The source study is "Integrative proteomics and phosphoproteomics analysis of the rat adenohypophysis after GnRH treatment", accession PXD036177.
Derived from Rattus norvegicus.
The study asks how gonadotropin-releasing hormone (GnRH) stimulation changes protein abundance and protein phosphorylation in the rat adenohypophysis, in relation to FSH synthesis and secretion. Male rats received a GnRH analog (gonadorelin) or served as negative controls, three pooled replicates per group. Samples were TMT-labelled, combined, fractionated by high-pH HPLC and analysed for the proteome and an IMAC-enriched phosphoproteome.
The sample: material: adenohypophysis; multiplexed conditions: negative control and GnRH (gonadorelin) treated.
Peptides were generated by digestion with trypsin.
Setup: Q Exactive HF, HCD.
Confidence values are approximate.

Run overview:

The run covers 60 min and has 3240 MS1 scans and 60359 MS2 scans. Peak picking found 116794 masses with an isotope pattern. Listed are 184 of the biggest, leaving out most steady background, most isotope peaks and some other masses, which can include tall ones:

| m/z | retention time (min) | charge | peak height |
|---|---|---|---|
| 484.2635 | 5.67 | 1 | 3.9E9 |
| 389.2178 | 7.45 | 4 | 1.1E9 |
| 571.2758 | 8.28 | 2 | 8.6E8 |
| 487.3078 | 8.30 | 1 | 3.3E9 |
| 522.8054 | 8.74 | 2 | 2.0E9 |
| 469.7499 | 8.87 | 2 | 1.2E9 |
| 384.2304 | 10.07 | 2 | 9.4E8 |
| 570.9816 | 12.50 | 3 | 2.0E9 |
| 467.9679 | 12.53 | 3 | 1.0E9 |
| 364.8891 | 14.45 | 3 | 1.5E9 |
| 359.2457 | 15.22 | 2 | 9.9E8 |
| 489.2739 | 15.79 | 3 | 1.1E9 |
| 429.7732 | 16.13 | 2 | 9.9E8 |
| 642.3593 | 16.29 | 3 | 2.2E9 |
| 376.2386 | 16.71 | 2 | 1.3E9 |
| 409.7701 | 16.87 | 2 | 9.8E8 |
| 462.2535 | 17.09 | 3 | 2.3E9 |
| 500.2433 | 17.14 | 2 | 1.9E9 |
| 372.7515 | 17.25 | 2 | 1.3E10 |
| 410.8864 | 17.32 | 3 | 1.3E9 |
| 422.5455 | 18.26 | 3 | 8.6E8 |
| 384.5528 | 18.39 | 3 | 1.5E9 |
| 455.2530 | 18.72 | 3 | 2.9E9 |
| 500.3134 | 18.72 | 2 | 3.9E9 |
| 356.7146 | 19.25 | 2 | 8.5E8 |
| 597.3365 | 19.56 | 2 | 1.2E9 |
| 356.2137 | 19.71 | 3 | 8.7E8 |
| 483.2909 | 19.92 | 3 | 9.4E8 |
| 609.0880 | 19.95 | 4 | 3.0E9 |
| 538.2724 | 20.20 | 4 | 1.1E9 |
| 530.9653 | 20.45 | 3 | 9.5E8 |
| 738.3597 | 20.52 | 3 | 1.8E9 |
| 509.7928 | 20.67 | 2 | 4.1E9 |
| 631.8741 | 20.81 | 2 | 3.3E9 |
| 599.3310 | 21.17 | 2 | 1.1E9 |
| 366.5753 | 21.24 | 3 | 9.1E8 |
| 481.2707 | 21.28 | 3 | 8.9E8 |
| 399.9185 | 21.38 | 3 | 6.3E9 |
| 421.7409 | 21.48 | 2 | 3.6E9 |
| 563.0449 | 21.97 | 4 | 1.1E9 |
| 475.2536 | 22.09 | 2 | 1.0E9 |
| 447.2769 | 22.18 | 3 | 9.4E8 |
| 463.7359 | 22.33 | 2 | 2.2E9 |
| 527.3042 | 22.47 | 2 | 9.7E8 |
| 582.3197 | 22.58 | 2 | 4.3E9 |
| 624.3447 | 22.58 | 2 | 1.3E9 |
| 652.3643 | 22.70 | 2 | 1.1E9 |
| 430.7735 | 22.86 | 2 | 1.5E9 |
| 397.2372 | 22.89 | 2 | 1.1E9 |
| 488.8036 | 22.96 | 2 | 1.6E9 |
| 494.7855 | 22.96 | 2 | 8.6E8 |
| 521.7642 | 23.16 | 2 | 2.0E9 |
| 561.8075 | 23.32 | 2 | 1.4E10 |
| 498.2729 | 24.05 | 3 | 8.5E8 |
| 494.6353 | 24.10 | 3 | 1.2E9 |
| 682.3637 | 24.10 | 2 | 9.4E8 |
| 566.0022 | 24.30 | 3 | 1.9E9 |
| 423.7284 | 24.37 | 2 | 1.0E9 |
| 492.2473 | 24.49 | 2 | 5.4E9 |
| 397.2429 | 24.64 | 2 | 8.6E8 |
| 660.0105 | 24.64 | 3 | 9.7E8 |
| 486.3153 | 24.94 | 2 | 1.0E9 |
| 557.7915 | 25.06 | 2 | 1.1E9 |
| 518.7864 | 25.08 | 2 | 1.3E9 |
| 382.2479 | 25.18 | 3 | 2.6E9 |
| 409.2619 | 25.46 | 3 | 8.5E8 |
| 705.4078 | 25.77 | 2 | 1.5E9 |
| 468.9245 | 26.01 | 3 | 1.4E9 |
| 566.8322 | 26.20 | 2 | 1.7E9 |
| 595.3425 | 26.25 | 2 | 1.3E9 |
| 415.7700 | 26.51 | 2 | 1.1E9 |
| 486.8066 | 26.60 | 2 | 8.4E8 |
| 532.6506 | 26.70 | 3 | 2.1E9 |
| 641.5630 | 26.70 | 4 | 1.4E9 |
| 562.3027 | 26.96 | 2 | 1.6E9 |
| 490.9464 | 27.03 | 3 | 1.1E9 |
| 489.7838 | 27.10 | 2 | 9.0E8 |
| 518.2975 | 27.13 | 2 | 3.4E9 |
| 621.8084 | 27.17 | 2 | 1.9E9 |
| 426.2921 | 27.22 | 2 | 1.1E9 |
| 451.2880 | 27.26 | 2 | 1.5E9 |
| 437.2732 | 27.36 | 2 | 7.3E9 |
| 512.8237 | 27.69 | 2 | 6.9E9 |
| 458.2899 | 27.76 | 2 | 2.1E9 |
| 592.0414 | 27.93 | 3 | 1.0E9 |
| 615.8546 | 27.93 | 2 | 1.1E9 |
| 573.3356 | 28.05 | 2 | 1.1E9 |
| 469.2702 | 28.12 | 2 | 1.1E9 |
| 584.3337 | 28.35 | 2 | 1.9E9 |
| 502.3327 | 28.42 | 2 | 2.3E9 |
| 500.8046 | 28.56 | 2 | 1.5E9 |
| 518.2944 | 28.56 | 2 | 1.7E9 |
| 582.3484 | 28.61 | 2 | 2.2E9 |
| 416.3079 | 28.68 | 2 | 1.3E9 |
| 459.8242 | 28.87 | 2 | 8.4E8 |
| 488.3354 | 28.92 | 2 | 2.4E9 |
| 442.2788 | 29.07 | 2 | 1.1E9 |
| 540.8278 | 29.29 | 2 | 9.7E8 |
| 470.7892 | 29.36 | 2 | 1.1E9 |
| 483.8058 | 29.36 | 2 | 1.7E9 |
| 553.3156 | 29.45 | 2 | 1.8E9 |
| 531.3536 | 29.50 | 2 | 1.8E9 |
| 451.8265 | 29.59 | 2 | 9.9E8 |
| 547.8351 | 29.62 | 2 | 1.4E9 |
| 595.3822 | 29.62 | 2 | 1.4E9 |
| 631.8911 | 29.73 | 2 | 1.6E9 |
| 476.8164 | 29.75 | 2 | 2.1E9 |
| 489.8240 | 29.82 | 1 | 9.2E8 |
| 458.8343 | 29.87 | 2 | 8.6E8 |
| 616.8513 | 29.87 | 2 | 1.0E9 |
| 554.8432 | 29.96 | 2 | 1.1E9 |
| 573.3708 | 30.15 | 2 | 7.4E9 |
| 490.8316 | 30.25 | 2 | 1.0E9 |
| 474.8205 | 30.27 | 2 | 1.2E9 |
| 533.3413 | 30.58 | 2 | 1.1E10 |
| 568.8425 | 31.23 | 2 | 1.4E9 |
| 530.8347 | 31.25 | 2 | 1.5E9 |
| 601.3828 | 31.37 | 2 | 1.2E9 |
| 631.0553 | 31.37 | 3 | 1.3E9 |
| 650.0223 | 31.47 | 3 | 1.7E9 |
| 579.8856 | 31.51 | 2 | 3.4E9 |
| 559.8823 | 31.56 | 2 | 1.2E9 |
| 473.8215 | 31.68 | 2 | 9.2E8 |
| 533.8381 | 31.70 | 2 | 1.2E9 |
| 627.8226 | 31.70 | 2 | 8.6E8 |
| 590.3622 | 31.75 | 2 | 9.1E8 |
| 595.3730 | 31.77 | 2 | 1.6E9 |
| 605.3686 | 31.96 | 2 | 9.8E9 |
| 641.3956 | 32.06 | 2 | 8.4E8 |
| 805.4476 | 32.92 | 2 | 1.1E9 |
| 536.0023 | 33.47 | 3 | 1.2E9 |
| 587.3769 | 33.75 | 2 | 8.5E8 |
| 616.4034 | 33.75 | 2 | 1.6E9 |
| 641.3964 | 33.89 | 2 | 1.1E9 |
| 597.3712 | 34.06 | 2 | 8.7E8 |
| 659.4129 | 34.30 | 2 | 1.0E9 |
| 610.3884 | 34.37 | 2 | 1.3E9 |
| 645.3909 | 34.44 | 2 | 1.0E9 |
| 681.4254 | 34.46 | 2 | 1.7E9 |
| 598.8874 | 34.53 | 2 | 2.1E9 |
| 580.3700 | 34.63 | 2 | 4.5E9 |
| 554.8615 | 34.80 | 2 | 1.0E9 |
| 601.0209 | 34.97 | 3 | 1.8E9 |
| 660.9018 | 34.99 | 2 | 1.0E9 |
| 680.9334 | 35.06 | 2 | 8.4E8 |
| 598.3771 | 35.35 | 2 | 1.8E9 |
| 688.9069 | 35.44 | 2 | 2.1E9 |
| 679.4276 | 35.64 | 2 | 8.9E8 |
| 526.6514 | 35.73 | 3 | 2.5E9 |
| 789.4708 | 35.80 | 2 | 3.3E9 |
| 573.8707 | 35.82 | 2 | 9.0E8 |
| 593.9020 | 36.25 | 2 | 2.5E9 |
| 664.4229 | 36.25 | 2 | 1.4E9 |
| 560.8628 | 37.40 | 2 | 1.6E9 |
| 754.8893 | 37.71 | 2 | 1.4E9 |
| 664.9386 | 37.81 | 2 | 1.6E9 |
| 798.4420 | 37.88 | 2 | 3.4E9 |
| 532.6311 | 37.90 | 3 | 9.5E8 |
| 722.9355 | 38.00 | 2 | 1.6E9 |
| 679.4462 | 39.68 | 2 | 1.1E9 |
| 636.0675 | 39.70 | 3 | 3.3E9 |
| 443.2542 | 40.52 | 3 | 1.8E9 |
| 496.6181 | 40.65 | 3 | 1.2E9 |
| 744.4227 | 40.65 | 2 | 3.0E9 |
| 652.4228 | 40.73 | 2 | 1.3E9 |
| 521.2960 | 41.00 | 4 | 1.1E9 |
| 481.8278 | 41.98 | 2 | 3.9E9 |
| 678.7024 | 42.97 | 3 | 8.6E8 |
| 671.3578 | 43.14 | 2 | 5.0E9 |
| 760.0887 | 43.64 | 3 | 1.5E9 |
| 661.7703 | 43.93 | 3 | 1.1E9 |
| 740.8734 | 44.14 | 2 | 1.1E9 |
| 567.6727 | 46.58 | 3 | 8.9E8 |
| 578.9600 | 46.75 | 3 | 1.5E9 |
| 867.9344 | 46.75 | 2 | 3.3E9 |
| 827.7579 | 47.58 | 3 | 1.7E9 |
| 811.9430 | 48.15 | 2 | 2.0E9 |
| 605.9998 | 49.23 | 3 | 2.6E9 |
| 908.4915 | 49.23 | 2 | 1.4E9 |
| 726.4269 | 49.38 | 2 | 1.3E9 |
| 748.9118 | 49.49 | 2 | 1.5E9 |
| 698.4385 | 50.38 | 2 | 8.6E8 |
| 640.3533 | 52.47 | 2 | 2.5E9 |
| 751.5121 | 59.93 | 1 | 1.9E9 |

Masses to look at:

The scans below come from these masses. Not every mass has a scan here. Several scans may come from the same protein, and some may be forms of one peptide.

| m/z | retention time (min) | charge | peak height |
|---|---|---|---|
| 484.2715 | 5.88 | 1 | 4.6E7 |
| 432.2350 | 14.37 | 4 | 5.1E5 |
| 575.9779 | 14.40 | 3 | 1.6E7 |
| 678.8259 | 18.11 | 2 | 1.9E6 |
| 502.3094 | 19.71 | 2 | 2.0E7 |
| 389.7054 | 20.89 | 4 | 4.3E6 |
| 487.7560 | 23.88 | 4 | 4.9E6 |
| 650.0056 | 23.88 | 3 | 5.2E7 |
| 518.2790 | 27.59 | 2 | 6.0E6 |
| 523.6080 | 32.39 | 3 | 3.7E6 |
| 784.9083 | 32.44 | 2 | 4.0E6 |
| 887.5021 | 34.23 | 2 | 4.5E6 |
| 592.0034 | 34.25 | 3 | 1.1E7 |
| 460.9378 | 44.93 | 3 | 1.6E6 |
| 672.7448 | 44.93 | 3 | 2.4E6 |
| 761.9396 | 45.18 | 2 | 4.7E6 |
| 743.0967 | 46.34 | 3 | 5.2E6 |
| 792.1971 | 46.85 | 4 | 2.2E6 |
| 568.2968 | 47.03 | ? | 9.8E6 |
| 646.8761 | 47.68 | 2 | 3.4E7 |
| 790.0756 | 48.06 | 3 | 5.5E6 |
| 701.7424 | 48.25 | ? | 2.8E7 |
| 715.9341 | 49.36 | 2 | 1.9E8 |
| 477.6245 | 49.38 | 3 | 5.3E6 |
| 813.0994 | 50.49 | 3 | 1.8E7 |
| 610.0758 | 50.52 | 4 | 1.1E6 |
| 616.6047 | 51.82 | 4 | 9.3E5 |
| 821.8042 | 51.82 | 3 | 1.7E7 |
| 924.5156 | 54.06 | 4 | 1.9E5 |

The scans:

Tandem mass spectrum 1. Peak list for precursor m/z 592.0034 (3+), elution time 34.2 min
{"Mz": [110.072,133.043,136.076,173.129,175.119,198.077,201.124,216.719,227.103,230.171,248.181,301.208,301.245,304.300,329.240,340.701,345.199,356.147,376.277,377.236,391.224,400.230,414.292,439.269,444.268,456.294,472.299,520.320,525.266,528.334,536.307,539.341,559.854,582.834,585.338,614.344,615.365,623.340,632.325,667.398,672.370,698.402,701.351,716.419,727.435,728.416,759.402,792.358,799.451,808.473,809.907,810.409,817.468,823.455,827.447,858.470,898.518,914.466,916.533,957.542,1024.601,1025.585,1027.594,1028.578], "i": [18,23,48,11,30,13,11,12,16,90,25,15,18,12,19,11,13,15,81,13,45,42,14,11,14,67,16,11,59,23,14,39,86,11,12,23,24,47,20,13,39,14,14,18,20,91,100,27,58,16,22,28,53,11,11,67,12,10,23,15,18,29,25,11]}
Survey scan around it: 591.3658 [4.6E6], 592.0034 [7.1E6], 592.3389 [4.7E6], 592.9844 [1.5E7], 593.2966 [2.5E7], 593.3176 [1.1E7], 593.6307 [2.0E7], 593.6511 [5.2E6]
Likeliest peptide: (tmt)-AINSTTVVSSEPLAR
Probability: 99%
Next best: nothing close
Assignments: 175.119 y1 +R, 456.294 y4 +PLA, 585.338 y5 +E, 672.370 y6 +S, 759.402 y7 +S, 858.470 y8 +V, 957.542 y9 +V, 301.208 b1 +(tmt)-A, 414.292 b2 +I, 528.334 b3 +N, 615.365 b4 +S, 716.419 b5 +T, 817.468 b6 +T, 916.533 b7 +V, 439.269 y4-NH3, 698.402 b5-H2O, 799.451 b6-H2O, 898.518 b7-H2O, 230.171 intact tag

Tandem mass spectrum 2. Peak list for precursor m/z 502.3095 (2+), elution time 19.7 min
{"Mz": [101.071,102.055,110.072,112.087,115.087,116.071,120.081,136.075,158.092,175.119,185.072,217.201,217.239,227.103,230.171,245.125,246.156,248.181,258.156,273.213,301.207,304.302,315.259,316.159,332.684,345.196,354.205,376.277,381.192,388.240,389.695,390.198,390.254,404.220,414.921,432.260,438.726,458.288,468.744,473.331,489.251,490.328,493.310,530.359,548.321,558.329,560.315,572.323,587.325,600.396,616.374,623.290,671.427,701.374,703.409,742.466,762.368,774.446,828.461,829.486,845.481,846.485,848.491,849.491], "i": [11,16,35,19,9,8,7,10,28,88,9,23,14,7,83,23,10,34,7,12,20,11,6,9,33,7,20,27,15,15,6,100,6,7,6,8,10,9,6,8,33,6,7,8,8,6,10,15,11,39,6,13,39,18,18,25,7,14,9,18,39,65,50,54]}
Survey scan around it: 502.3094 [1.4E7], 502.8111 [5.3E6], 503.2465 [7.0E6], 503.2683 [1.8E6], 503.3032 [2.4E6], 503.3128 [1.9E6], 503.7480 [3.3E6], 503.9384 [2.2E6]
Likeliest peptide: (tmt)-ASIVAASR
Probability: 98%
Next best: nothing close
Assignments: 175.119 y1 +R, 404.220 y4 +AAS, 616.374 y6 +IV, 703.409 y7 +S, 301.207 b1 +(tmt)-A, 388.240 b2 +S, 600.396 b4 +IV, 671.427 b5 +A, 742.466 b6 +A, 829.486 b7 +S, 158.092 y1-NH3, 245.125 y2-NH3, 316.159 y3-NH3, 273.213 a1, 473.331 a3, 493.310 prec-H2O(2+), 112.087 immonium R-NH3, 230.171 intact tag

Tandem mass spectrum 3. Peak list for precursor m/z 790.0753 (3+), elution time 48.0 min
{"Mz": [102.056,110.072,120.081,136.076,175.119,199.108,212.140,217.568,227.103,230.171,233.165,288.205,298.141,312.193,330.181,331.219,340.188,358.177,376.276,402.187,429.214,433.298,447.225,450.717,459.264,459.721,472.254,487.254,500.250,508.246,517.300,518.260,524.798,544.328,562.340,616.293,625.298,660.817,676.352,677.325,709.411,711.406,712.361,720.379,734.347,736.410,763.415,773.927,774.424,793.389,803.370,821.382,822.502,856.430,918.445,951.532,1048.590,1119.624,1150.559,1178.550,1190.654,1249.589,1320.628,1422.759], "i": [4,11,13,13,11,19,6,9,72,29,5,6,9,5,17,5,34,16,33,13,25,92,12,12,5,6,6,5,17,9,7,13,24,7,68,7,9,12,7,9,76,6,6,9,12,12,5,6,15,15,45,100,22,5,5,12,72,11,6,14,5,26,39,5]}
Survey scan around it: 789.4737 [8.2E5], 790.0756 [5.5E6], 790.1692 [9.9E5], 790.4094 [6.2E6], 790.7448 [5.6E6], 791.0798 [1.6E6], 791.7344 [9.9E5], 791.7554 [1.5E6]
Likeliest peptide: (tmt)-TWC(cam)GSPPYAAPELFEGK(tmt)
Probability: 99%
Next best: nothing close
Assignments: 376.276 y1 +K(tmt), 433.298 y2 +G, 562.340 y3 +E, 709.411 y4 +F, 822.502 y5 +L, 951.532 y6 +E, 1048.590 y7 +P, 524.798 y7(2+), 1119.624 y8 +A, 1190.654 y9 +A, 774.424 y12(2+) +PPY, 331.219 b1 +(tmt)-T, 517.300 b2 +W, 677.325 b3 +C(cam), 734.347 b4 +G, 821.382 b5 +S, 918.445 b6 +P, 1178.550 b8 +PY, 1249.589 b9 +A, 1320.628 b10 +A, 544.328 y3-H2O, 803.370 b5-H2O, 793.389 a5, 1150.559 a8, 199.108 internal-PE-CO, 227.103 internal-PE, 298.141 internal-APE, 340.188 internal-PEL, 358.177 internal-PPY, 429.214 internal-PPYA, 447.225 internal-LFEG, 487.254 internal-PELF, 500.250 internal-PPYAA, 102.056 immonium E, 120.081 immonium F, 136.076 immonium Y, 230.171 intact tag

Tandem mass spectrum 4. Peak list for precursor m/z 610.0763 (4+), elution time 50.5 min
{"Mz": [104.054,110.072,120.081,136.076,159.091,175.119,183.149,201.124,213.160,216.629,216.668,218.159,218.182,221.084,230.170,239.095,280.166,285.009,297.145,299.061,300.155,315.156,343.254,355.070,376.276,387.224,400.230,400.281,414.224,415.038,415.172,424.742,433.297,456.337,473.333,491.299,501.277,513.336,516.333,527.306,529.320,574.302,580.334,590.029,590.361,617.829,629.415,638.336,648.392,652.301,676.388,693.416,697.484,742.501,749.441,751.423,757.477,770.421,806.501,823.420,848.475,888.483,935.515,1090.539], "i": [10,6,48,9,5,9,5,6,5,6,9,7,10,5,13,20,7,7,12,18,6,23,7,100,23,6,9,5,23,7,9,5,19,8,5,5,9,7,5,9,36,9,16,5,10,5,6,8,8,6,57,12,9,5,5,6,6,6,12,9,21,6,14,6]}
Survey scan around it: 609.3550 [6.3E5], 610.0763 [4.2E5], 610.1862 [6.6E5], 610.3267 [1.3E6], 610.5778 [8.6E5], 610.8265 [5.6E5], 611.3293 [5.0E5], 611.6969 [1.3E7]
Likeliest peptide: (tmt)-GIEFPMADLDALSPIHTPQR
Probability: 99%
Next best: nothing close
Assignments: 175.119 y1 +R, 400.230 y3 +PQ, 501.277 y4 +T, 638.336 y5 +H, 751.423 y6 +I, 848.475 y7 +P, 424.742 y7(2+), 935.515 y8 +S, 617.829 y11(2+) +DAL, 400.281 b2 +(tmt)-GI, 529.320 b3 +E, 676.388 b4 +F, 1090.539 b8, 648.392 a4, 300.155 internal-ADL, 104.054 immonium M, 110.072 immonium H, 120.081 immonium F, 230.170 intact tag

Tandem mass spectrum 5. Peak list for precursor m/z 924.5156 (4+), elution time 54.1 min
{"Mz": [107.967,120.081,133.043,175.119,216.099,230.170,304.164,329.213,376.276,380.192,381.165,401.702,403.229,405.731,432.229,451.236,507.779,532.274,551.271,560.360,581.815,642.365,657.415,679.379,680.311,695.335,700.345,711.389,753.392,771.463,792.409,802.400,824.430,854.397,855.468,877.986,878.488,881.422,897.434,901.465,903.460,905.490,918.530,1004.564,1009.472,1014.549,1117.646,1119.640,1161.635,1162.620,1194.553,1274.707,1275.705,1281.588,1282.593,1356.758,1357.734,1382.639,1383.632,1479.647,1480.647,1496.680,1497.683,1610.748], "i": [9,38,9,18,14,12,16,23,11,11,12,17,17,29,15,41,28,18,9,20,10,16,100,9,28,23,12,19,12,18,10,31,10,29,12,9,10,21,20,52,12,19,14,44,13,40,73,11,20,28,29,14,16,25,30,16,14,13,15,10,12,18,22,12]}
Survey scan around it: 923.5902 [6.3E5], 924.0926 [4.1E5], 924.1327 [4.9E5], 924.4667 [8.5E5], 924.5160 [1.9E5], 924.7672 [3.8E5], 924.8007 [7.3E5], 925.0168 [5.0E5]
Likeliest peptide: (tmt)-DVGFGSLVLPGGSVAGNLAPSTLPAGNVFNPPSK(tmt)
Probability: 90%
Next best: nothing close
Assignments: 376.276 y1 +K(tmt), 560.360 y3 +PS, 657.415 y4 +P, 329.213 y4(2+), 771.463 y5 +N, 918.530 y6 +F, 1356.758 y11, 877.986 y15(2+), 792.409 b6, 905.490 b7 +L, 1004.564 b8 +V, 1117.646 b9 +L, 120.081 immonium F, 230.170 intact tag, 878.488 y15(2+) isotope
Further peaks fit a co-eluting peptide: (tmt)-SDPLC(cam)VLFLNTSGQQWYEVER (3+, m/z 924.13): 175.119 y1, 304.164 y2, 403.229 y3, 432.229 b2, 532.274 y4, 642.365 b4, 695.335 y5, 802.400 b5, 881.422 y6, 901.465 b6, 1009.472 y7, 1014.549 b7, 1194.553 y9, 1274.707 b9, 1281.588 y10, 1382.639 y11, 1496.680 y12

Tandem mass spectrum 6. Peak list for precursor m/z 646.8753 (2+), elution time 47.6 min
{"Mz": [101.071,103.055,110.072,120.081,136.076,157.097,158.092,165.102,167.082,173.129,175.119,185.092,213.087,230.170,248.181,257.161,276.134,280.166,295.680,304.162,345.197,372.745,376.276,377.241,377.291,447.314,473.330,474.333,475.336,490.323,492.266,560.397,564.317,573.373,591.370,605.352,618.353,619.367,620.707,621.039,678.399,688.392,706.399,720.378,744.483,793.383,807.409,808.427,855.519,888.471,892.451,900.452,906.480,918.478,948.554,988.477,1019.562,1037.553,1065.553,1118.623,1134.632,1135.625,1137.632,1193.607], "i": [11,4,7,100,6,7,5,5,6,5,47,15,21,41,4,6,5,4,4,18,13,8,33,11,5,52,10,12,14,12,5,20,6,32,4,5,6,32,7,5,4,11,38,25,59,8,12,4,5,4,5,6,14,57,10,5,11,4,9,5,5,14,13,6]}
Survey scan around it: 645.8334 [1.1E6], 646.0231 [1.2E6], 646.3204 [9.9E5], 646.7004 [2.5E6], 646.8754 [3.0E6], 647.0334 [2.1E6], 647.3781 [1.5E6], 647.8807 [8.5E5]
Likeliest peptide: (tmt)-DFIDSVLVR
Probability: 99%
Next best: nothing close
Assignments: 175.119 y1 +R, 573.373 y5, 948.554 y8 +FID, 345.197 b1 +(tmt)-D, 492.266 b2 +F, 605.352 b3 +I, 720.378 b4 +D, 807.409 b5 +S, 906.480 b6 +V, 1019.562 b7 +L, 1118.623 b8 +V, 158.092 y1-NH3, 257.161 y2-NH3, 888.471 b6-H2O, 120.081 immonium F, 230.170 intact tag
Further peaks fit a co-eluting peptide: (tmt)-FLESPDFQPSIAK(tmt) (3+, m/z 646.37): 376.276 y1, 447.314 y2, 490.323 b2, 560.397 y3, 619.367 b3, 706.399 b4, 744.483 y5, 918.478 b6, 1065.553 b7, 1134.632 y8, 1193.607 b8

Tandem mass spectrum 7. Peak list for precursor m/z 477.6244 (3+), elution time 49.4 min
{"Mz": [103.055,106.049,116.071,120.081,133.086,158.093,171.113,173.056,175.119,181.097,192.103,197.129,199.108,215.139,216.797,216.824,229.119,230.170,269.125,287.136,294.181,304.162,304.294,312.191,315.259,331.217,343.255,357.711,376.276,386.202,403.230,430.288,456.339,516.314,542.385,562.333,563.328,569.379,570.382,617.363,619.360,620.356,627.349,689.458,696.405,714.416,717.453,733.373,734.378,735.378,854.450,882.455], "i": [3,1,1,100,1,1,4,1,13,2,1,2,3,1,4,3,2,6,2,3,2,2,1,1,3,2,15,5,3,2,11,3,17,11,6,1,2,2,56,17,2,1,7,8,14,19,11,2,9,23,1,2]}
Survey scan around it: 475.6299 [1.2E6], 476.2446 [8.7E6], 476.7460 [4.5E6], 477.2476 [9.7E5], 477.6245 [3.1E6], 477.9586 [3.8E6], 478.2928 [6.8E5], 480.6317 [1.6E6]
Likeliest peptide: (tmt)-LLNFPTIVER
Probability: 99%
Next best: nothing close
Assignments: 175.119 y1 +R, 304.162 y2 +E, 403.230 y3 +V, 516.314 y4 +I, 617.363 y5 +T, 714.416 y6 +P, 357.711 y6(2+), 343.255 b1 +(tmt)-L, 456.339 b2 +L, 570.382 b3 +N, 717.453 b4 +F, 158.093 y1-NH3, 287.136 y2-NH3, 386.202 y3-NH3, 696.405 y6-H2O, 315.259 a1, 542.385 a3, 689.458 a4, 171.113 internal-PT-CO, 181.097 internal-PT-H2O, 197.129 internal-TI-H2O, 199.108 internal-PT, 215.139 internal-TI, 229.119 internal-VE, 294.181 internal-PTI-H2O, 312.191 internal-PTI, 120.081 immonium F, 230.170 intact tag

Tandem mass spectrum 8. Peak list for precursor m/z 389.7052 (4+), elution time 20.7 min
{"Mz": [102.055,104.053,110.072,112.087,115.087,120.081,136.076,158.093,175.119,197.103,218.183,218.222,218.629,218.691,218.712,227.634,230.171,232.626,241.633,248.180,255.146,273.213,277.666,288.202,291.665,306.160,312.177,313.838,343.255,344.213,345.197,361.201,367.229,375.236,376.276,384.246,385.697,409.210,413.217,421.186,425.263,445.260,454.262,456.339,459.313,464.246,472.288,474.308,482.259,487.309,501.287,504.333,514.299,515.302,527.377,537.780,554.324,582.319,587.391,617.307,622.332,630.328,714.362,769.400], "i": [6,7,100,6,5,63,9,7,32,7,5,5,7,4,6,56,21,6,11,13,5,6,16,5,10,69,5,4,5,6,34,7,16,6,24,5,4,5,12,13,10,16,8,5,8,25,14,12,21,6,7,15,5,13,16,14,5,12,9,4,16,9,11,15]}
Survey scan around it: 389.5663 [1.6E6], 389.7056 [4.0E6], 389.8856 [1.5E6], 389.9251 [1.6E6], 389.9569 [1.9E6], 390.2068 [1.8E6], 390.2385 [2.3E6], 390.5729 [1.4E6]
Likeliest peptide: (tmt)-DHFGRPPVDMR
Probability: 99%
Next best: nothing close
Assignments: 175.119 y1 +R, 306.160 y2 +M, 421.186 y3 +D, 617.307 y5 +PV, 714.362 y6 +P, 464.246 y8(2+) +GR, 537.780 y9(2+) +F, 345.197 b1 +(tmt)-D, 482.259 b2 +H, 241.633 b2(2+), 313.838 b6(3+), 158.093 y1-NH3, 232.626 b2-H2O(2+), 413.217 b5-NH3(2+), 454.262 a2, 361.201 internal-FGR, 409.210 internal-PPVD, 104.053 immonium M, 110.072 immonium H, 112.087 immonium R-NH3, 120.081 immonium F, 230.171 intact tag

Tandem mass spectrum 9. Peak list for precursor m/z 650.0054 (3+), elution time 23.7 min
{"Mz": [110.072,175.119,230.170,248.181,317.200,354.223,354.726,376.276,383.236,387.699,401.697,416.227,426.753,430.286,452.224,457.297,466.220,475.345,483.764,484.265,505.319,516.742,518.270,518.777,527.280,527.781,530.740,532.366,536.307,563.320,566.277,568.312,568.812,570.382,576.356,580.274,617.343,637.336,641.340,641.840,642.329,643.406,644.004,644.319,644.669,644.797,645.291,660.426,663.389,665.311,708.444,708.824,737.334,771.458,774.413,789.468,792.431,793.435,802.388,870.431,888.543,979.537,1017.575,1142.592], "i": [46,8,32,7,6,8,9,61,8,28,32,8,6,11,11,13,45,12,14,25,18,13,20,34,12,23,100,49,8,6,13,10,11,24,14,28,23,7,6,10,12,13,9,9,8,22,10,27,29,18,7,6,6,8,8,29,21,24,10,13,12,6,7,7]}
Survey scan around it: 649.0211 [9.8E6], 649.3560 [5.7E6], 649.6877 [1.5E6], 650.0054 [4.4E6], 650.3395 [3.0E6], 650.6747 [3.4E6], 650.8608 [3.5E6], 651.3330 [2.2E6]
Likeliest peptide: (tmt)-QC(cam)FHEEVEQGVK(tmt)
Probability: 98%
Next best: nothing close
Assignments: 376.276 y1 +K(tmt), 475.345 y2 +V, 532.366 y3 +G, 660.426 y4 +Q, 789.468 y5 +E, 888.543 y6 +V, 1017.575 y7 +E, 802.388 b4, 401.697 b4(2+), 466.220 b5(2+) +E, 530.740 b6(2+) +E, 580.274 b7(2+) +V, 644.797 b8(2+) +E, 708.824 b9(2+) +Q, 737.334 b10(2+) +G, 771.458 y5-H2O, 637.336 a3, 644.004 prec-H2O(3+), 110.072 immonium H, 230.170 intact tag
Further peaks fit a co-eluting peptide: (tmt)-NIIHGSDSVESAEK(tmt) (3+, m/z 648.69): 457.297 b2, 505.319 y2, 570.382 b3, 576.356 y3, 663.389 y4, 792.431 y5

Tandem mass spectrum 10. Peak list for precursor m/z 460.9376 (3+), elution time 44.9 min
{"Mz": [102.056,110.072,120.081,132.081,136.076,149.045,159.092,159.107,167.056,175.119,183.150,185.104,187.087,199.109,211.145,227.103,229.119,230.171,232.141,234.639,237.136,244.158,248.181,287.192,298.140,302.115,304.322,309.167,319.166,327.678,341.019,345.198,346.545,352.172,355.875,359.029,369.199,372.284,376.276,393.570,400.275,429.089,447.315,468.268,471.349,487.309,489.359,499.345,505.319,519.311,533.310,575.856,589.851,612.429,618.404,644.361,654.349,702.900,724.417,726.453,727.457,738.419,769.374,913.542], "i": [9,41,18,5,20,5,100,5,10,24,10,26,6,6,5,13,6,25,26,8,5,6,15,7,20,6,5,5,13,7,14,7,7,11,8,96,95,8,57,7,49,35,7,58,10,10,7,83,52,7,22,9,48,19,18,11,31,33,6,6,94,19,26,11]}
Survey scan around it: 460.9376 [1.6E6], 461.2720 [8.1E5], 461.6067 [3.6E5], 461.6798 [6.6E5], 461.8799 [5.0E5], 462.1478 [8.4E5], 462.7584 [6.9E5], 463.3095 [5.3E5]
Likeliest peptide: (tmt)-GLVLDWVHGR
Probability: 99%
Next best: nothing close
Assignments: 175.119 y1 +R, 232.141 y2 +G, 369.199 y3 +H, 185.104 y3(2+), 468.268 y4 +V, 234.639 y4(2+), 654.349 y5 +W, 327.678 y5(2+), 769.374 y6 +D, 287.192 b1 +(tmt)-G, 400.275 b2 +L, 499.345 b3 +V, 612.429 b4 +L, 727.457 b5 +D, 913.542 b6 +W, 352.172 y3-NH3, 319.166 y5-NH3(2+), 372.284 a2, 471.349 a3, 229.119 internal-LD, 237.136 internal-VH, 302.115 internal-DW, 110.072 immonium H, 159.092 immonium W, 230.171 intact tag

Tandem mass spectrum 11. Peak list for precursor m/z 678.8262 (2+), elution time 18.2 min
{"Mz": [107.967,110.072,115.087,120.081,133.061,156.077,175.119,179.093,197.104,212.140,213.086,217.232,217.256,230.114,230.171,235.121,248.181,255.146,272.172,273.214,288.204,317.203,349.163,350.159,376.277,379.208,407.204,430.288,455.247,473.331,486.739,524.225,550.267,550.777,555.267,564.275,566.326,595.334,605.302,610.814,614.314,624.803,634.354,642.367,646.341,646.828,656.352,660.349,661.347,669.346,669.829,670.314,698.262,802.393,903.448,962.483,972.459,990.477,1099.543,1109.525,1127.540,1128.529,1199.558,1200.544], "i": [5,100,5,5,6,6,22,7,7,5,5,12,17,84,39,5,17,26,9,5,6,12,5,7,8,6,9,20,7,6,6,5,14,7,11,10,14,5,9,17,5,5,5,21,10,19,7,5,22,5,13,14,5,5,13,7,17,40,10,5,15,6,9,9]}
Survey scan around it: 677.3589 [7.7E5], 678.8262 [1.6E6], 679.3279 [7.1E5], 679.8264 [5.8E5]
Likeliest peptide: (tmt)-SLPDC(cam)TSHPN
Probability: 99%
Next best: nothing close
Assignments: 133.061 y1 +N, 230.114 y2 +P, 317.203 b1 +(tmt)-S, 430.288 b2 +L, 642.367 b4 +PD, 802.393 b5 +C(cam), 903.448 b6 +T, 990.477 b7 +S, 1127.540 b8 +H, 564.275 b8(2+), 213.086 y2-NH3, 349.163 y3-H2O, 698.262 y6-NH3, 972.459 b7-H2O, 1109.525 b8-H2O, 555.267 b8-H2O(2+), 962.483 a7, 1099.543 a8, 670.314 prec-NH3(2+), 235.121 internal-HP, 110.072 immonium H, 230.171 intact tag

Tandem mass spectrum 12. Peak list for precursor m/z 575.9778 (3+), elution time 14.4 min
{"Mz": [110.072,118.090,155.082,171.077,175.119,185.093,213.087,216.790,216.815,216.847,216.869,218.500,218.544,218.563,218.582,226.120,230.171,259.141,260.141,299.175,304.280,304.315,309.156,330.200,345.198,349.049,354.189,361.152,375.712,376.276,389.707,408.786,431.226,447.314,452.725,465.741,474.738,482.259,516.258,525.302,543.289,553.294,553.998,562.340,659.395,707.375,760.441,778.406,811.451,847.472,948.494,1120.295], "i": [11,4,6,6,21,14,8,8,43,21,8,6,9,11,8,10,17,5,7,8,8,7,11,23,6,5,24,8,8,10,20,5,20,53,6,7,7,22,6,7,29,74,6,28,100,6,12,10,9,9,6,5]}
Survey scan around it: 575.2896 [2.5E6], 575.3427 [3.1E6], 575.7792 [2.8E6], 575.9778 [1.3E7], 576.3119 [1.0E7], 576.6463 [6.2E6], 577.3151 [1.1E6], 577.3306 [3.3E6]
Likeliest peptide: (tmt)-DHAPGATSTPDAK(tmt)
Probability: 99%
Next best: nothing close
Assignments: 376.276 y1 +K(tmt), 447.314 y2 +A, 562.340 y3 +D, 659.395 y4 +P, 330.200 y4(2+), 760.441 y5 +T, 847.472 y6 +S, 345.198 b1 +(tmt)-D, 482.259 b2 +H, 553.294 b3 +A, 707.375 b5 +PG, 354.189 b5(2+), 778.406 b6 +A, 389.707 b6(2+), 431.226 b7-H2O(2+), 474.738 b8-H2O(2+), 525.302 a3, 155.082 internal-PG, 185.093 internal-PD-CO, 213.087 internal-PD, 226.120 internal-APG, 110.072 immonium H, 230.171 intact tag

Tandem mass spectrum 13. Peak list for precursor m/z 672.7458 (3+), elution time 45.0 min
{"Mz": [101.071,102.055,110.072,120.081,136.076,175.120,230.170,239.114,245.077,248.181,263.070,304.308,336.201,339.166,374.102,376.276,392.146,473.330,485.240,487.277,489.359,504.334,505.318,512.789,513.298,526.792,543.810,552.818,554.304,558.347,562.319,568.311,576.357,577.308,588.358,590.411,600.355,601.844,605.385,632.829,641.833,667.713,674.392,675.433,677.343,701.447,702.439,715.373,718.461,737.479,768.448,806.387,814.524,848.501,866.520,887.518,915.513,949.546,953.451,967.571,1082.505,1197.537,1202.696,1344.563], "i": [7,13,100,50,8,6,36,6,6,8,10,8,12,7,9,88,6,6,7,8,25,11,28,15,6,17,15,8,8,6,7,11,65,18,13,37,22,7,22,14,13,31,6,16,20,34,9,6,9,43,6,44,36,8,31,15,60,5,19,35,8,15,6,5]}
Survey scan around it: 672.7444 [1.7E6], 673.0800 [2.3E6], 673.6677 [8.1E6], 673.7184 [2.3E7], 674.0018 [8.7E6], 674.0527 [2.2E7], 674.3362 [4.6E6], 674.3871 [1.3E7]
Likeliest peptide: (tmt)-TGTVLIPGTTQLTQK(tmt)
Probability: 75%
Next best: nothing close
Assignments: 376.276 y1 +K(tmt), 504.334 y2 +Q, 605.385 y3 +T, 718.461 y4 +L, 1202.696 y9, 601.844 y9(2+), 588.358 b4, 701.447 b5 +L, 814.524 b6 +I, 101.071 immonium Q, 230.170 intact tag
Further peaks fit a co-eluting peptide: (tmt)-FNADEFEDM(ox)VAEK(tmt) (3+, m/z 673.66): 505.318 y2, 562.319 b3, 576.357 y3, 677.343 b4, 806.387 b5, 953.451 b6, 1082.505 b7, 1344.563 b9

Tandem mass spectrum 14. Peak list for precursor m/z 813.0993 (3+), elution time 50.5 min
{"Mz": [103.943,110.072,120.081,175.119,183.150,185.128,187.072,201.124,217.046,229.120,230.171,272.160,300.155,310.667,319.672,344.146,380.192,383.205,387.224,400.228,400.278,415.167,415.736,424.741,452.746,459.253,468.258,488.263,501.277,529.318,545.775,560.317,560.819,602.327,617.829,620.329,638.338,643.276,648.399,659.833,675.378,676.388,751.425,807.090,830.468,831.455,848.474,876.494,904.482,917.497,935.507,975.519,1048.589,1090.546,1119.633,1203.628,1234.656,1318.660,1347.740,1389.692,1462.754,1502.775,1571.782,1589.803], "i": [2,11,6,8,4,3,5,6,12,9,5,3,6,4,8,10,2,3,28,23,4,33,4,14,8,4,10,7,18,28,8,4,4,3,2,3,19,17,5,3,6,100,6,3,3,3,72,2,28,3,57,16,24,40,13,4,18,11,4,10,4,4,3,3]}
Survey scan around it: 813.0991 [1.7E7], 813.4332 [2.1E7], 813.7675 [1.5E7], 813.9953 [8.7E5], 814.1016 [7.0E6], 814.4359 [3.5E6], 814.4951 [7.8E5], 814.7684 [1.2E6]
Same neutral mass as scan 4, at another charge and at about the same time. Shared peaks include that scan's y3, y4, y5, y6, y7, y7(2+), y8 and y11(2+).
Likeliest peptide: (tmt)-GIEFPMADLDALSPIHTPQR
Probability: 99%
Next best: nothing close
Assignments: 175.119 y1 +R, 400.228 y3 +PQ, 501.277 y4 +T, 638.338 y5 +H, 319.672 y5(2+), 751.425 y6 +I, 848.474 y7 +P, 424.741 y7(2+), 935.507 y8 +S, 468.258 y8(2+), 1048.589 y9 +L, 1119.633 y10 +A, 560.317 y10(2+), 1234.656 y11 +D, 617.829 y11(2+), 1347.740 y12 +L, 400.278 b2 +(tmt)-GI, 529.318 b3 +E, 676.388 b4 +F, 904.482 b6 +PM, 975.519 b7 +A, 1090.546 b8 +D, 1203.628 b9 +L, 1318.660 b10 +D, 1389.692 b11 +A, 1502.775 b12 +L, 1589.803 b13 +S, 383.205 y3-NH3, 620.329 y5-H2O, 310.667 y5-H2O(2+), 830.468 y7-H2O, 831.455 y7-NH3, 415.736 y7-H2O(2+), 917.497 y8-H2O, 459.253 y8-H2O(2+), 807.090 prec-H2O(3+), 185.128 internal-AL, 187.072 internal-AD, 201.124 internal-LS, 229.120 internal-DL, 272.160 internal-ALS, 300.155 internal-ADL, 344.146 internal-DLD, 415.167 internal-PMAD, 643.276 internal-PMADLD, 110.072 immonium H, 120.081 immonium F, 230.171 intact tag, 560.819 y10(2+) isotope

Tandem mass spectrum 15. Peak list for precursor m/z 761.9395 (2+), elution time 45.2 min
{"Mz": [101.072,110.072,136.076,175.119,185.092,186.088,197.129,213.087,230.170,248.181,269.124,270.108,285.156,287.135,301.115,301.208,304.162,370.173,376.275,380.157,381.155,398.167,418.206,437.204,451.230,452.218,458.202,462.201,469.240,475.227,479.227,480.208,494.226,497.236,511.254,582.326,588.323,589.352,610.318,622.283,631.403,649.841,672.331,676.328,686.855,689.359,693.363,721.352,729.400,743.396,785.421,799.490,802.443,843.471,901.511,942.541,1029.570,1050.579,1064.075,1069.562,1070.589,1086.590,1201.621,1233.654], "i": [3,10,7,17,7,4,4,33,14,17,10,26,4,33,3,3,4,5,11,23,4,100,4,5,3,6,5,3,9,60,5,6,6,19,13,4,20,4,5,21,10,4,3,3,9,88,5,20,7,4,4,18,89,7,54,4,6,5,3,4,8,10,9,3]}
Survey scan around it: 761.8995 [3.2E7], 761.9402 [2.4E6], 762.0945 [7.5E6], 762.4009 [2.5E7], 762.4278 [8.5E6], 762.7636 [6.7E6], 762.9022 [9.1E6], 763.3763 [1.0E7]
Likeliest peptide: (tmt)-FDELYHLK(tmt)
Probability: 45%
Next best: (tmt)-GVSDPVHLSRAR 5%
Assignments (top candidate): 376.275 y1 +K(tmt), 110.072 immonium H, 136.076 immonium Y, 230.170 intact tag

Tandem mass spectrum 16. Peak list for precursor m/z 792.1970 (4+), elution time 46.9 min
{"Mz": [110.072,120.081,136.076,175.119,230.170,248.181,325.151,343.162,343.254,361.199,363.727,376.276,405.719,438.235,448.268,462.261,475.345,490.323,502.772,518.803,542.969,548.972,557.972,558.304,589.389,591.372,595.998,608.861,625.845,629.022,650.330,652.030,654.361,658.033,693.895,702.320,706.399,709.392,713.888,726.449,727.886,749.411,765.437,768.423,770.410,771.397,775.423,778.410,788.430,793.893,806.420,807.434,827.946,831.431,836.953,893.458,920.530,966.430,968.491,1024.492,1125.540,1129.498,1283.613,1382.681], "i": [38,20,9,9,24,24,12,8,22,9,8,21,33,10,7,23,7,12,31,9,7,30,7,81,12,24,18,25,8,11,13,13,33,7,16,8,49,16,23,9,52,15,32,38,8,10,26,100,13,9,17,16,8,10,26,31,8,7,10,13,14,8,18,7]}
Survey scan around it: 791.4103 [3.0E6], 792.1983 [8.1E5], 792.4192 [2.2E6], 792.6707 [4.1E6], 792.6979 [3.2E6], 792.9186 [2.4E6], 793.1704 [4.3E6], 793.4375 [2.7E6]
Likeliest peptide: (tmt)-IDTHNIIVN(deam)QLVFPDPEK(tmt)PC(cam)K(tmt)
Probability: 65%
Next best: nothing close
Assignments: 376.276 y1 +K(tmt), 608.861 y6(2+), 788.430 y9(2+) +FPD, 343.254 b1 +(tmt)-I, 405.719 b5(2+), 462.261 b6(2+) +I, 518.803 b7(2+) +I, 343.162 internal-VN(deam)Q, 110.072 immonium H, 120.081 immonium F, 230.170 intact tag

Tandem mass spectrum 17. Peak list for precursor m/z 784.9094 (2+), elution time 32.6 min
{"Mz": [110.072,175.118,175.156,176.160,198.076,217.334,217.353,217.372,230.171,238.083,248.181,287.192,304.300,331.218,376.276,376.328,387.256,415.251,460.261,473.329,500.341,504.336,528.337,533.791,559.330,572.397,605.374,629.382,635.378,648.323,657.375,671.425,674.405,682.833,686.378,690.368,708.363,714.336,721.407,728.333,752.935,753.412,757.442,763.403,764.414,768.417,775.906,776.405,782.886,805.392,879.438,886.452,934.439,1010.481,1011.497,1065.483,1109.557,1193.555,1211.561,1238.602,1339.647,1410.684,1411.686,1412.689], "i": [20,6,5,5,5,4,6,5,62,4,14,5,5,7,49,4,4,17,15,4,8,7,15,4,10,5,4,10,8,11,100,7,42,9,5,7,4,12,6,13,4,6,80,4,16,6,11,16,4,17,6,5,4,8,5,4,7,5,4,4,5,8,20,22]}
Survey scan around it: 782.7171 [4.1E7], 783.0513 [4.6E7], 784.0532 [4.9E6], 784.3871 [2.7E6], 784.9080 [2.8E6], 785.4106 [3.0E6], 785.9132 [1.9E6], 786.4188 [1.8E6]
Likeliest peptide: (tmt)-TEVMDEMQK(tmt)
Probability: 99%
Next best: nothing close
Assignments: 376.276 y1 +K(tmt), 504.336 y2 +Q, 635.378 y3 +M, 764.414 y4 +E, 879.438 y5 +D, 1010.481 y6 +M, 1109.557 y7 +V, 1238.602 y8 +E, 331.218 b1 +(tmt)-T, 460.261 b2 +E, 559.330 b3 +V, 690.368 b4 +M, 805.392 b5 +D, 934.439 b6 +E, 1065.483 b7 +M, 1193.555 b8 +Q, 775.906 prec-H2O(2+), 776.405 prec-NH3(2+), 230.171 intact tag

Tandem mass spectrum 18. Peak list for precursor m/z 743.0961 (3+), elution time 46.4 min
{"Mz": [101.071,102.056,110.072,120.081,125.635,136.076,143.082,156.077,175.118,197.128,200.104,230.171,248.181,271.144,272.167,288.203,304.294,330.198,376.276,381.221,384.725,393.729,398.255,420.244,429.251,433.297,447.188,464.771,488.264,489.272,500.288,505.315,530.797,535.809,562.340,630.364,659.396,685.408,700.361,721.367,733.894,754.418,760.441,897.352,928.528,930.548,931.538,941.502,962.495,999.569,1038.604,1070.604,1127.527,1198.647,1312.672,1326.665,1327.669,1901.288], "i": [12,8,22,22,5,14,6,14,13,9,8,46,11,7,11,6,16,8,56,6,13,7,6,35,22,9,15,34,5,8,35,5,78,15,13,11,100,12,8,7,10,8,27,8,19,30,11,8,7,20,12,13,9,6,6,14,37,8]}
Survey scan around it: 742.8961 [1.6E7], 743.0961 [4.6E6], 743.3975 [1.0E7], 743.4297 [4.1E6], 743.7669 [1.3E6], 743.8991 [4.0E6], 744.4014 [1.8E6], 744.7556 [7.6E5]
Likeliest peptide: (tmt)-ELNVTAAAAQVGLTPGEK(tmt)
Probability: 99%
Next best: nothing close
Assignments: 376.276 y1 +K(tmt), 505.315 y2 +E, 562.340 y3 +G, 659.396 y4 +P, 330.198 y4(2+), 760.441 y5 +T, 930.548 y7 +GL, 685.408 b4, 928.528 b7 +TAA, 999.569 b8 +A, 1070.604 b9 +A, 1198.647 b10 +Q, 101.071 immonium Q, 102.056 immonium E, 230.171 intact tag

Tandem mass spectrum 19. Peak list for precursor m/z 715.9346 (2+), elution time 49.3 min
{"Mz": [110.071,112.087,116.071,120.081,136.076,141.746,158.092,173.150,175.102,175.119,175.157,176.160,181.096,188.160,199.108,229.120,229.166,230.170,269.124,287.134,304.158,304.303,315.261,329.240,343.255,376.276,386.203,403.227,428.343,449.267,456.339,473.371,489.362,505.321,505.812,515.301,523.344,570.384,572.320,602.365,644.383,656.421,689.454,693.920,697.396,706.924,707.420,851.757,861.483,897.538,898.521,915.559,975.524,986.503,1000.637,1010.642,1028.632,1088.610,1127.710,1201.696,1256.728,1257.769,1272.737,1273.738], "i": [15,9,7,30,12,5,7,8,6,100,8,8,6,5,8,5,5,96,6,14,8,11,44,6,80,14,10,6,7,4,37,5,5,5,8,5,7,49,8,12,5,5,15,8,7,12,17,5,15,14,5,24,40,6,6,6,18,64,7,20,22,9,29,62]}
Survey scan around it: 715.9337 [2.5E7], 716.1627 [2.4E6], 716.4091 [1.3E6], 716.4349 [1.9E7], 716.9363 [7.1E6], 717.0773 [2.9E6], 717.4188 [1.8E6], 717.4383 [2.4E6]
Same neutral mass as scan 7, in a different charge state and at about the same time. Recurring here: that scan's b1, b2, b3, y1, y2 and y3.
Likeliest peptide: (tmt)-LLNFPTIVER
Probability: 99%
Next best: nothing close
Assignments: 175.119 y1 +R, 304.158 y2 +E, 403.227 y3 +V, 861.483 y7, 975.524 y8 +N, 1088.610 y9 +L, 343.255 b1 +(tmt)-L, 456.339 b2 +L, 570.384 b3 +N, 915.559 b6 +FPT, 1028.632 b7 +I, 1127.710 b8 +V, 1256.728 b9 +E, 158.092 y1-NH3, 287.134 y2-NH3, 386.203 y3-NH3, 697.396 y6-NH3, 897.538 b6-H2O, 898.521 b6-NH3, 315.261 a1, 428.343 a2, 1000.637 a7, 706.924 prec-H2O(2+), 707.420 prec-NH3(2+), 181.096 internal-PT-H2O, 199.108 internal-PT, 229.120 internal-VE, 112.087 immonium R-NH3, 120.081 immonium F, 230.170 intact tag

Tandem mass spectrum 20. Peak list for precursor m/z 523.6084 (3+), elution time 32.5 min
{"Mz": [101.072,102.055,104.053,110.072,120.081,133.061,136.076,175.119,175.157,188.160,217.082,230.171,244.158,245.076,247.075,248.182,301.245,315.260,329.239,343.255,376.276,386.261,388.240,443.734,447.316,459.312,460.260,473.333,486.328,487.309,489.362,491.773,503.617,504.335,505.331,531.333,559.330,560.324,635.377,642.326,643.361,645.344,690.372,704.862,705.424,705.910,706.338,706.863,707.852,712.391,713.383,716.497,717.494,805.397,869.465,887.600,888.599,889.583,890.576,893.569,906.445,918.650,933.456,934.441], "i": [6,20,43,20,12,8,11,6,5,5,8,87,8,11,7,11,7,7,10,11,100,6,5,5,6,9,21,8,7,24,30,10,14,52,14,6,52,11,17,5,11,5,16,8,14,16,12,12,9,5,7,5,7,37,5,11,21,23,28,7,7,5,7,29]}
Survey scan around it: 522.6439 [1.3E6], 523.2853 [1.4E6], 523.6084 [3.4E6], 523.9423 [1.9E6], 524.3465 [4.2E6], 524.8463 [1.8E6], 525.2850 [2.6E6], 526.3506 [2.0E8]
Same neutral mass as scan 17, in a different charge state and at about the same time. Shared peaks include scan 17's b2, b3, b4, b5, b6, y1, y2 and y3.
Likeliest peptide: (tmt)-TEVMDEMQK(tmt)
Probability: 99%
Next best: nothing close
Assignments: 376.276 y1 +K(tmt), 504.335 y2 +Q, 635.377 y3 +M, 460.260 b2 +(tmt)-TE, 559.330 b3 +V, 690.372 b4 +M, 805.397 b5 +D, 934.441 b6 +E, 486.328 y2-H2O, 487.309 y2-NH3, 244.158 y2-NH3(2+), 531.333 a3, 906.445 a6, 217.082 internal-DE-CO, 245.076 internal-DE, 247.075 internal-MD, 101.072 immonium Q, 102.055 immonium E, 104.053 immonium M, 230.171 intact tag

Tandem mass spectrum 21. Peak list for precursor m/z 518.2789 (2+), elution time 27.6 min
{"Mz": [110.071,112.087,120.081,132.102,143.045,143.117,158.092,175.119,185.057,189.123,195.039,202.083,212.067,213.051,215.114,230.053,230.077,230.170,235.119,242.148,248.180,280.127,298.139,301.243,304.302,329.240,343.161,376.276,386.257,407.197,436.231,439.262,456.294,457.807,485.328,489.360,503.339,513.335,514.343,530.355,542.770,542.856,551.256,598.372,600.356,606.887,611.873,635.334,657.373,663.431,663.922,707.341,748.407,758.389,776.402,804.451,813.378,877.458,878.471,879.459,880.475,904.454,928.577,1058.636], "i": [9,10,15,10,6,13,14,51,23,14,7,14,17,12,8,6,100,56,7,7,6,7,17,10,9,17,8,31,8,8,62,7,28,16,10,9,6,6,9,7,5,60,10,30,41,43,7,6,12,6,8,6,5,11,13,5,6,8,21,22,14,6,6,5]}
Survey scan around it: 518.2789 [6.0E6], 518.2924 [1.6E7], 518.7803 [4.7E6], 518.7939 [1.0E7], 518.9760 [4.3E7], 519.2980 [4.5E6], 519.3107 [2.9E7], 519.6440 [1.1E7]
Likeliest peptide: unidentified

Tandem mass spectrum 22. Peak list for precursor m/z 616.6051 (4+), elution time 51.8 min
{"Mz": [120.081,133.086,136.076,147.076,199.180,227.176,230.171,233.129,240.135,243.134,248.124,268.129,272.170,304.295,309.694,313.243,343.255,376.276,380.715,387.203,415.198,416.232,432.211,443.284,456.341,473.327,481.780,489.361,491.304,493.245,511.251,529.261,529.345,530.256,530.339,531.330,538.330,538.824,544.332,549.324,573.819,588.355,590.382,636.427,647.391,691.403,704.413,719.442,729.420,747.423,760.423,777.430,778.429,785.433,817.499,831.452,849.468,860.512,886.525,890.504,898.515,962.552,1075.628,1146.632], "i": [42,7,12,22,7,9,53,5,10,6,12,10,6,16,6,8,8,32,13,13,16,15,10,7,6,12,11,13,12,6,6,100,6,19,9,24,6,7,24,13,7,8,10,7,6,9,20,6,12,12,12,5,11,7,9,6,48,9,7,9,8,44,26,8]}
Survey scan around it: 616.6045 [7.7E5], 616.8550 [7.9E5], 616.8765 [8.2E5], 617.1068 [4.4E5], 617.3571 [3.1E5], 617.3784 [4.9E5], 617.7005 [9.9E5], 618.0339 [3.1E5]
Likeliest peptide: (tmt)-VNTFSALLLEPYK(tmt)PPSTQ
Probability: 99%
Next best: nothing close
Assignments: 147.076 y1 +Q, 248.124 y2 +T, 432.211 y4 +PS, 529.261 y5 +P, 886.525 y6 +K(tmt), 1146.632 y8 +PY, 573.819 y8(2+), 443.284 b2 +(tmt)-VN, 544.332 b3 +T, 691.403 b4 +F, 778.429 b5 +S, 849.468 b6 +A, 962.552 b7 +L, 1075.628 b8 +L, 511.251 y5-H2O, 760.423 b5-H2O, 831.452 b6-H2O, 199.180 internal-LL-CO, 227.176 internal-LL, 243.134 internal-LE, 747.423 internal-EPYK(tmt), 120.081 immonium F, 136.076 immonium Y, 230.171 intact tag

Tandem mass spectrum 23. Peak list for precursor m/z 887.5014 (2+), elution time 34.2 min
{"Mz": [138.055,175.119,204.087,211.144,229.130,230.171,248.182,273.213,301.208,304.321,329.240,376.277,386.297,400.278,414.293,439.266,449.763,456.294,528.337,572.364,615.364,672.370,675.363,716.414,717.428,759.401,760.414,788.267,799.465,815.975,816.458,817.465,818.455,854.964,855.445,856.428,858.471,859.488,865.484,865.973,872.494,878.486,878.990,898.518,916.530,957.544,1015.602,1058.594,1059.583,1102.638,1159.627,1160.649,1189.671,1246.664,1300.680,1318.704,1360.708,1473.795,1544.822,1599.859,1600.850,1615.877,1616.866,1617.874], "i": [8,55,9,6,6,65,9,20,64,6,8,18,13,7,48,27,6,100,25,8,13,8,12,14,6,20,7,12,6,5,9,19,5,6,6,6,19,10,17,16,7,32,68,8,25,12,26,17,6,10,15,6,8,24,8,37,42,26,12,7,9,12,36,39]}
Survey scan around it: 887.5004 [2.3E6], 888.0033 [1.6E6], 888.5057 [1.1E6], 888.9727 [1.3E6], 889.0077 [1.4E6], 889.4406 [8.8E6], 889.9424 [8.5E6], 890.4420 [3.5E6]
The same neutral mass as scan 1, at another charge and at about the same time. Shared peaks include scan 1's b6, b7, y1, y4, y6, y7, y8 and y9.
Likeliest peptide: (tmt)-AINSTTVVSSEPLAR
Probability: 99%
Next best: nothing close
Assignments: 175.119 y1 +R, 456.294 y4 +PLA, 672.370 y6 +SE, 759.401 y7 +S, 858.471 y8 +V, 957.544 y9 +V, 1058.594 y10 +T, 1159.627 y11 +T, 1246.664 y12 +S, 1360.708 y13 +N, 1473.795 y14 +I, 301.208 b1 +(tmt)-A, 414.293 b2 +I, 528.337 b3 +N, 615.364 b4 +S, 716.414 b5 +T, 817.465 b6 +T, 916.530 b7 +V, 1015.602 b8 +V, 1102.638 b9 +S, 1189.671 b10 +S, 1318.704 b11 +E, 229.130 y2-NH3, 439.266 y4-NH3, 898.518 b7-H2O, 273.213 a1, 386.297 a2, 878.486 prec-H2O(2+), 878.990 prec-NH3(2+), 211.144 internal-PL, 230.171 intact tag

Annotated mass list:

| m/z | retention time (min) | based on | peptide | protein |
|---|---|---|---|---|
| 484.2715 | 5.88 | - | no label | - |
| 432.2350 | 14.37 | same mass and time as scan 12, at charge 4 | (tmt)-DHAPGATSTPDAK(tmt) | Gprin3 |
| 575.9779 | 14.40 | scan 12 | (tmt)-DHAPGATSTPDAK(tmt) | Gprin3 |
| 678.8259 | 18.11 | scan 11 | (tmt)-SLPDC(cam)TSHPN | Dlgap4 |
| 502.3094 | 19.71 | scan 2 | (tmt)-ASIVAASR | Gprin3 |
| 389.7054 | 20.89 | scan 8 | (tmt)-DHFGRPPVDMR | Scaf8 |
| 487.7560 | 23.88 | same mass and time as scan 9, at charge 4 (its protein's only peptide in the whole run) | (tmt)-QC(cam)FHEEVEQGVK(tmt) | Tmed3 (rests on one peptide) |
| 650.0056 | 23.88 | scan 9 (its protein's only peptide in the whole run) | (tmt)-QC(cam)FHEEVEQGVK(tmt) | Tmed3 (rests on one peptide) |
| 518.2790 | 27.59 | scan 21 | no label | - |
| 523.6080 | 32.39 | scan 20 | (tmt)-TEVMDEMQK(tmt) | Sik3 |
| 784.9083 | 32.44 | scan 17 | (tmt)-TEVMDEMQK(tmt) | Sik3 |
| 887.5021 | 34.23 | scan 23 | (tmt)-AINSTTVVSSEPLAR | Gprin3 |
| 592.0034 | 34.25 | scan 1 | (tmt)-AINSTTVVSSEPLAR | Gprin3 |
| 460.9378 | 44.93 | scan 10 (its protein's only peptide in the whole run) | (tmt)-GLVLDWVHGR | Wdr81 (rests on one peptide) |
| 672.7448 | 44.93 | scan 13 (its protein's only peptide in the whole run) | (tmt)-TGTVLIPGTTQLTQK(tmt) (uncertain) | Acsm3, if the peptide is right (rests on one peptide) |
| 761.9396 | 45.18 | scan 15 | (tmt)-FDELYHLK(tmt) (only a guess) | Dlgap4, if the peptide is right |
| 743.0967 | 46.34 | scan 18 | (tmt)-ELNVTAAAAQVGLTPGEK(tmt) | Gprin3 |
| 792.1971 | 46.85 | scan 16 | (tmt)-IDTHNIIVN(deam)QLVFPDPEK(tmt)PC(cam)K(tmt) (uncertain) | Get3, if the peptide is right |
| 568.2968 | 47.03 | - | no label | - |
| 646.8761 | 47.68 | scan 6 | (tmt)-DFIDSVLVR | Tom1l2 |
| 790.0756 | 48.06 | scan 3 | (tmt)-TWC(cam)GSPPYAAPELFEGK(tmt) | Sik3 |
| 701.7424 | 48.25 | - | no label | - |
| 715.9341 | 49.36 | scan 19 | (tmt)-LLNFPTIVER | Get3 |
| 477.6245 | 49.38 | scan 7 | (tmt)-LLNFPTIVER | Get3 |
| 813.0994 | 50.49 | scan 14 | (tmt)-GIEFPMADLDALSPIHTPQR | Tom1l2 |
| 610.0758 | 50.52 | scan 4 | (tmt)-GIEFPMADLDALSPIHTPQR | Tom1l2 |
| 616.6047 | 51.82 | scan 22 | (tmt)-VNTFSALLLEPYK(tmt)PPSTQ | Get3 |
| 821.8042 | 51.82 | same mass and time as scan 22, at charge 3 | (tmt)-VNTFSALLLEPYK(tmt)PPSTQ | Get3 |
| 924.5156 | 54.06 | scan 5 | (tmt)-DVGFGSLVLPGGSVAGNLAPSTLPAGNVFNPPSK(tmt) | Scaf8 |

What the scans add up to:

- Scans 1, 2, 12, 18 and 23: 4 peptides of GPRIN family member 3 (Gprin3, A0ABK0LZG4). These scans cover residues 63-70, 272-286, 591-603 and 682-699 of its 812 residues.
- Scans 3, 17 and 20: 2 peptides of Serine/threonine-protein kinase SIK3 (Sik3, M0RD40). These scans cover residues 221-237 and 477-485 of its 1369 residues.
- Scans 4, 6 and 14: 2 peptides of Target of myb1 like 2 membrane trafficking protein (Tom1l2, A0A8I5ZP70). These scans cover residues 93-101 and 148-167 of its 528 residues.
- Scans 5 and 8: 2 peptides of SR-related and CTD-associated factor 8 (Scaf8, Q63623). These scans cover residues 729-762 and 1056-1066 of its 1268 residues.
- Scans 7, 19 and 22: 2 peptides of ATPase Get3 (Get3, G3V9T7). These scans cover residues 176-185 and 331-348 of its 348 residues. Scan 16 may belong here too.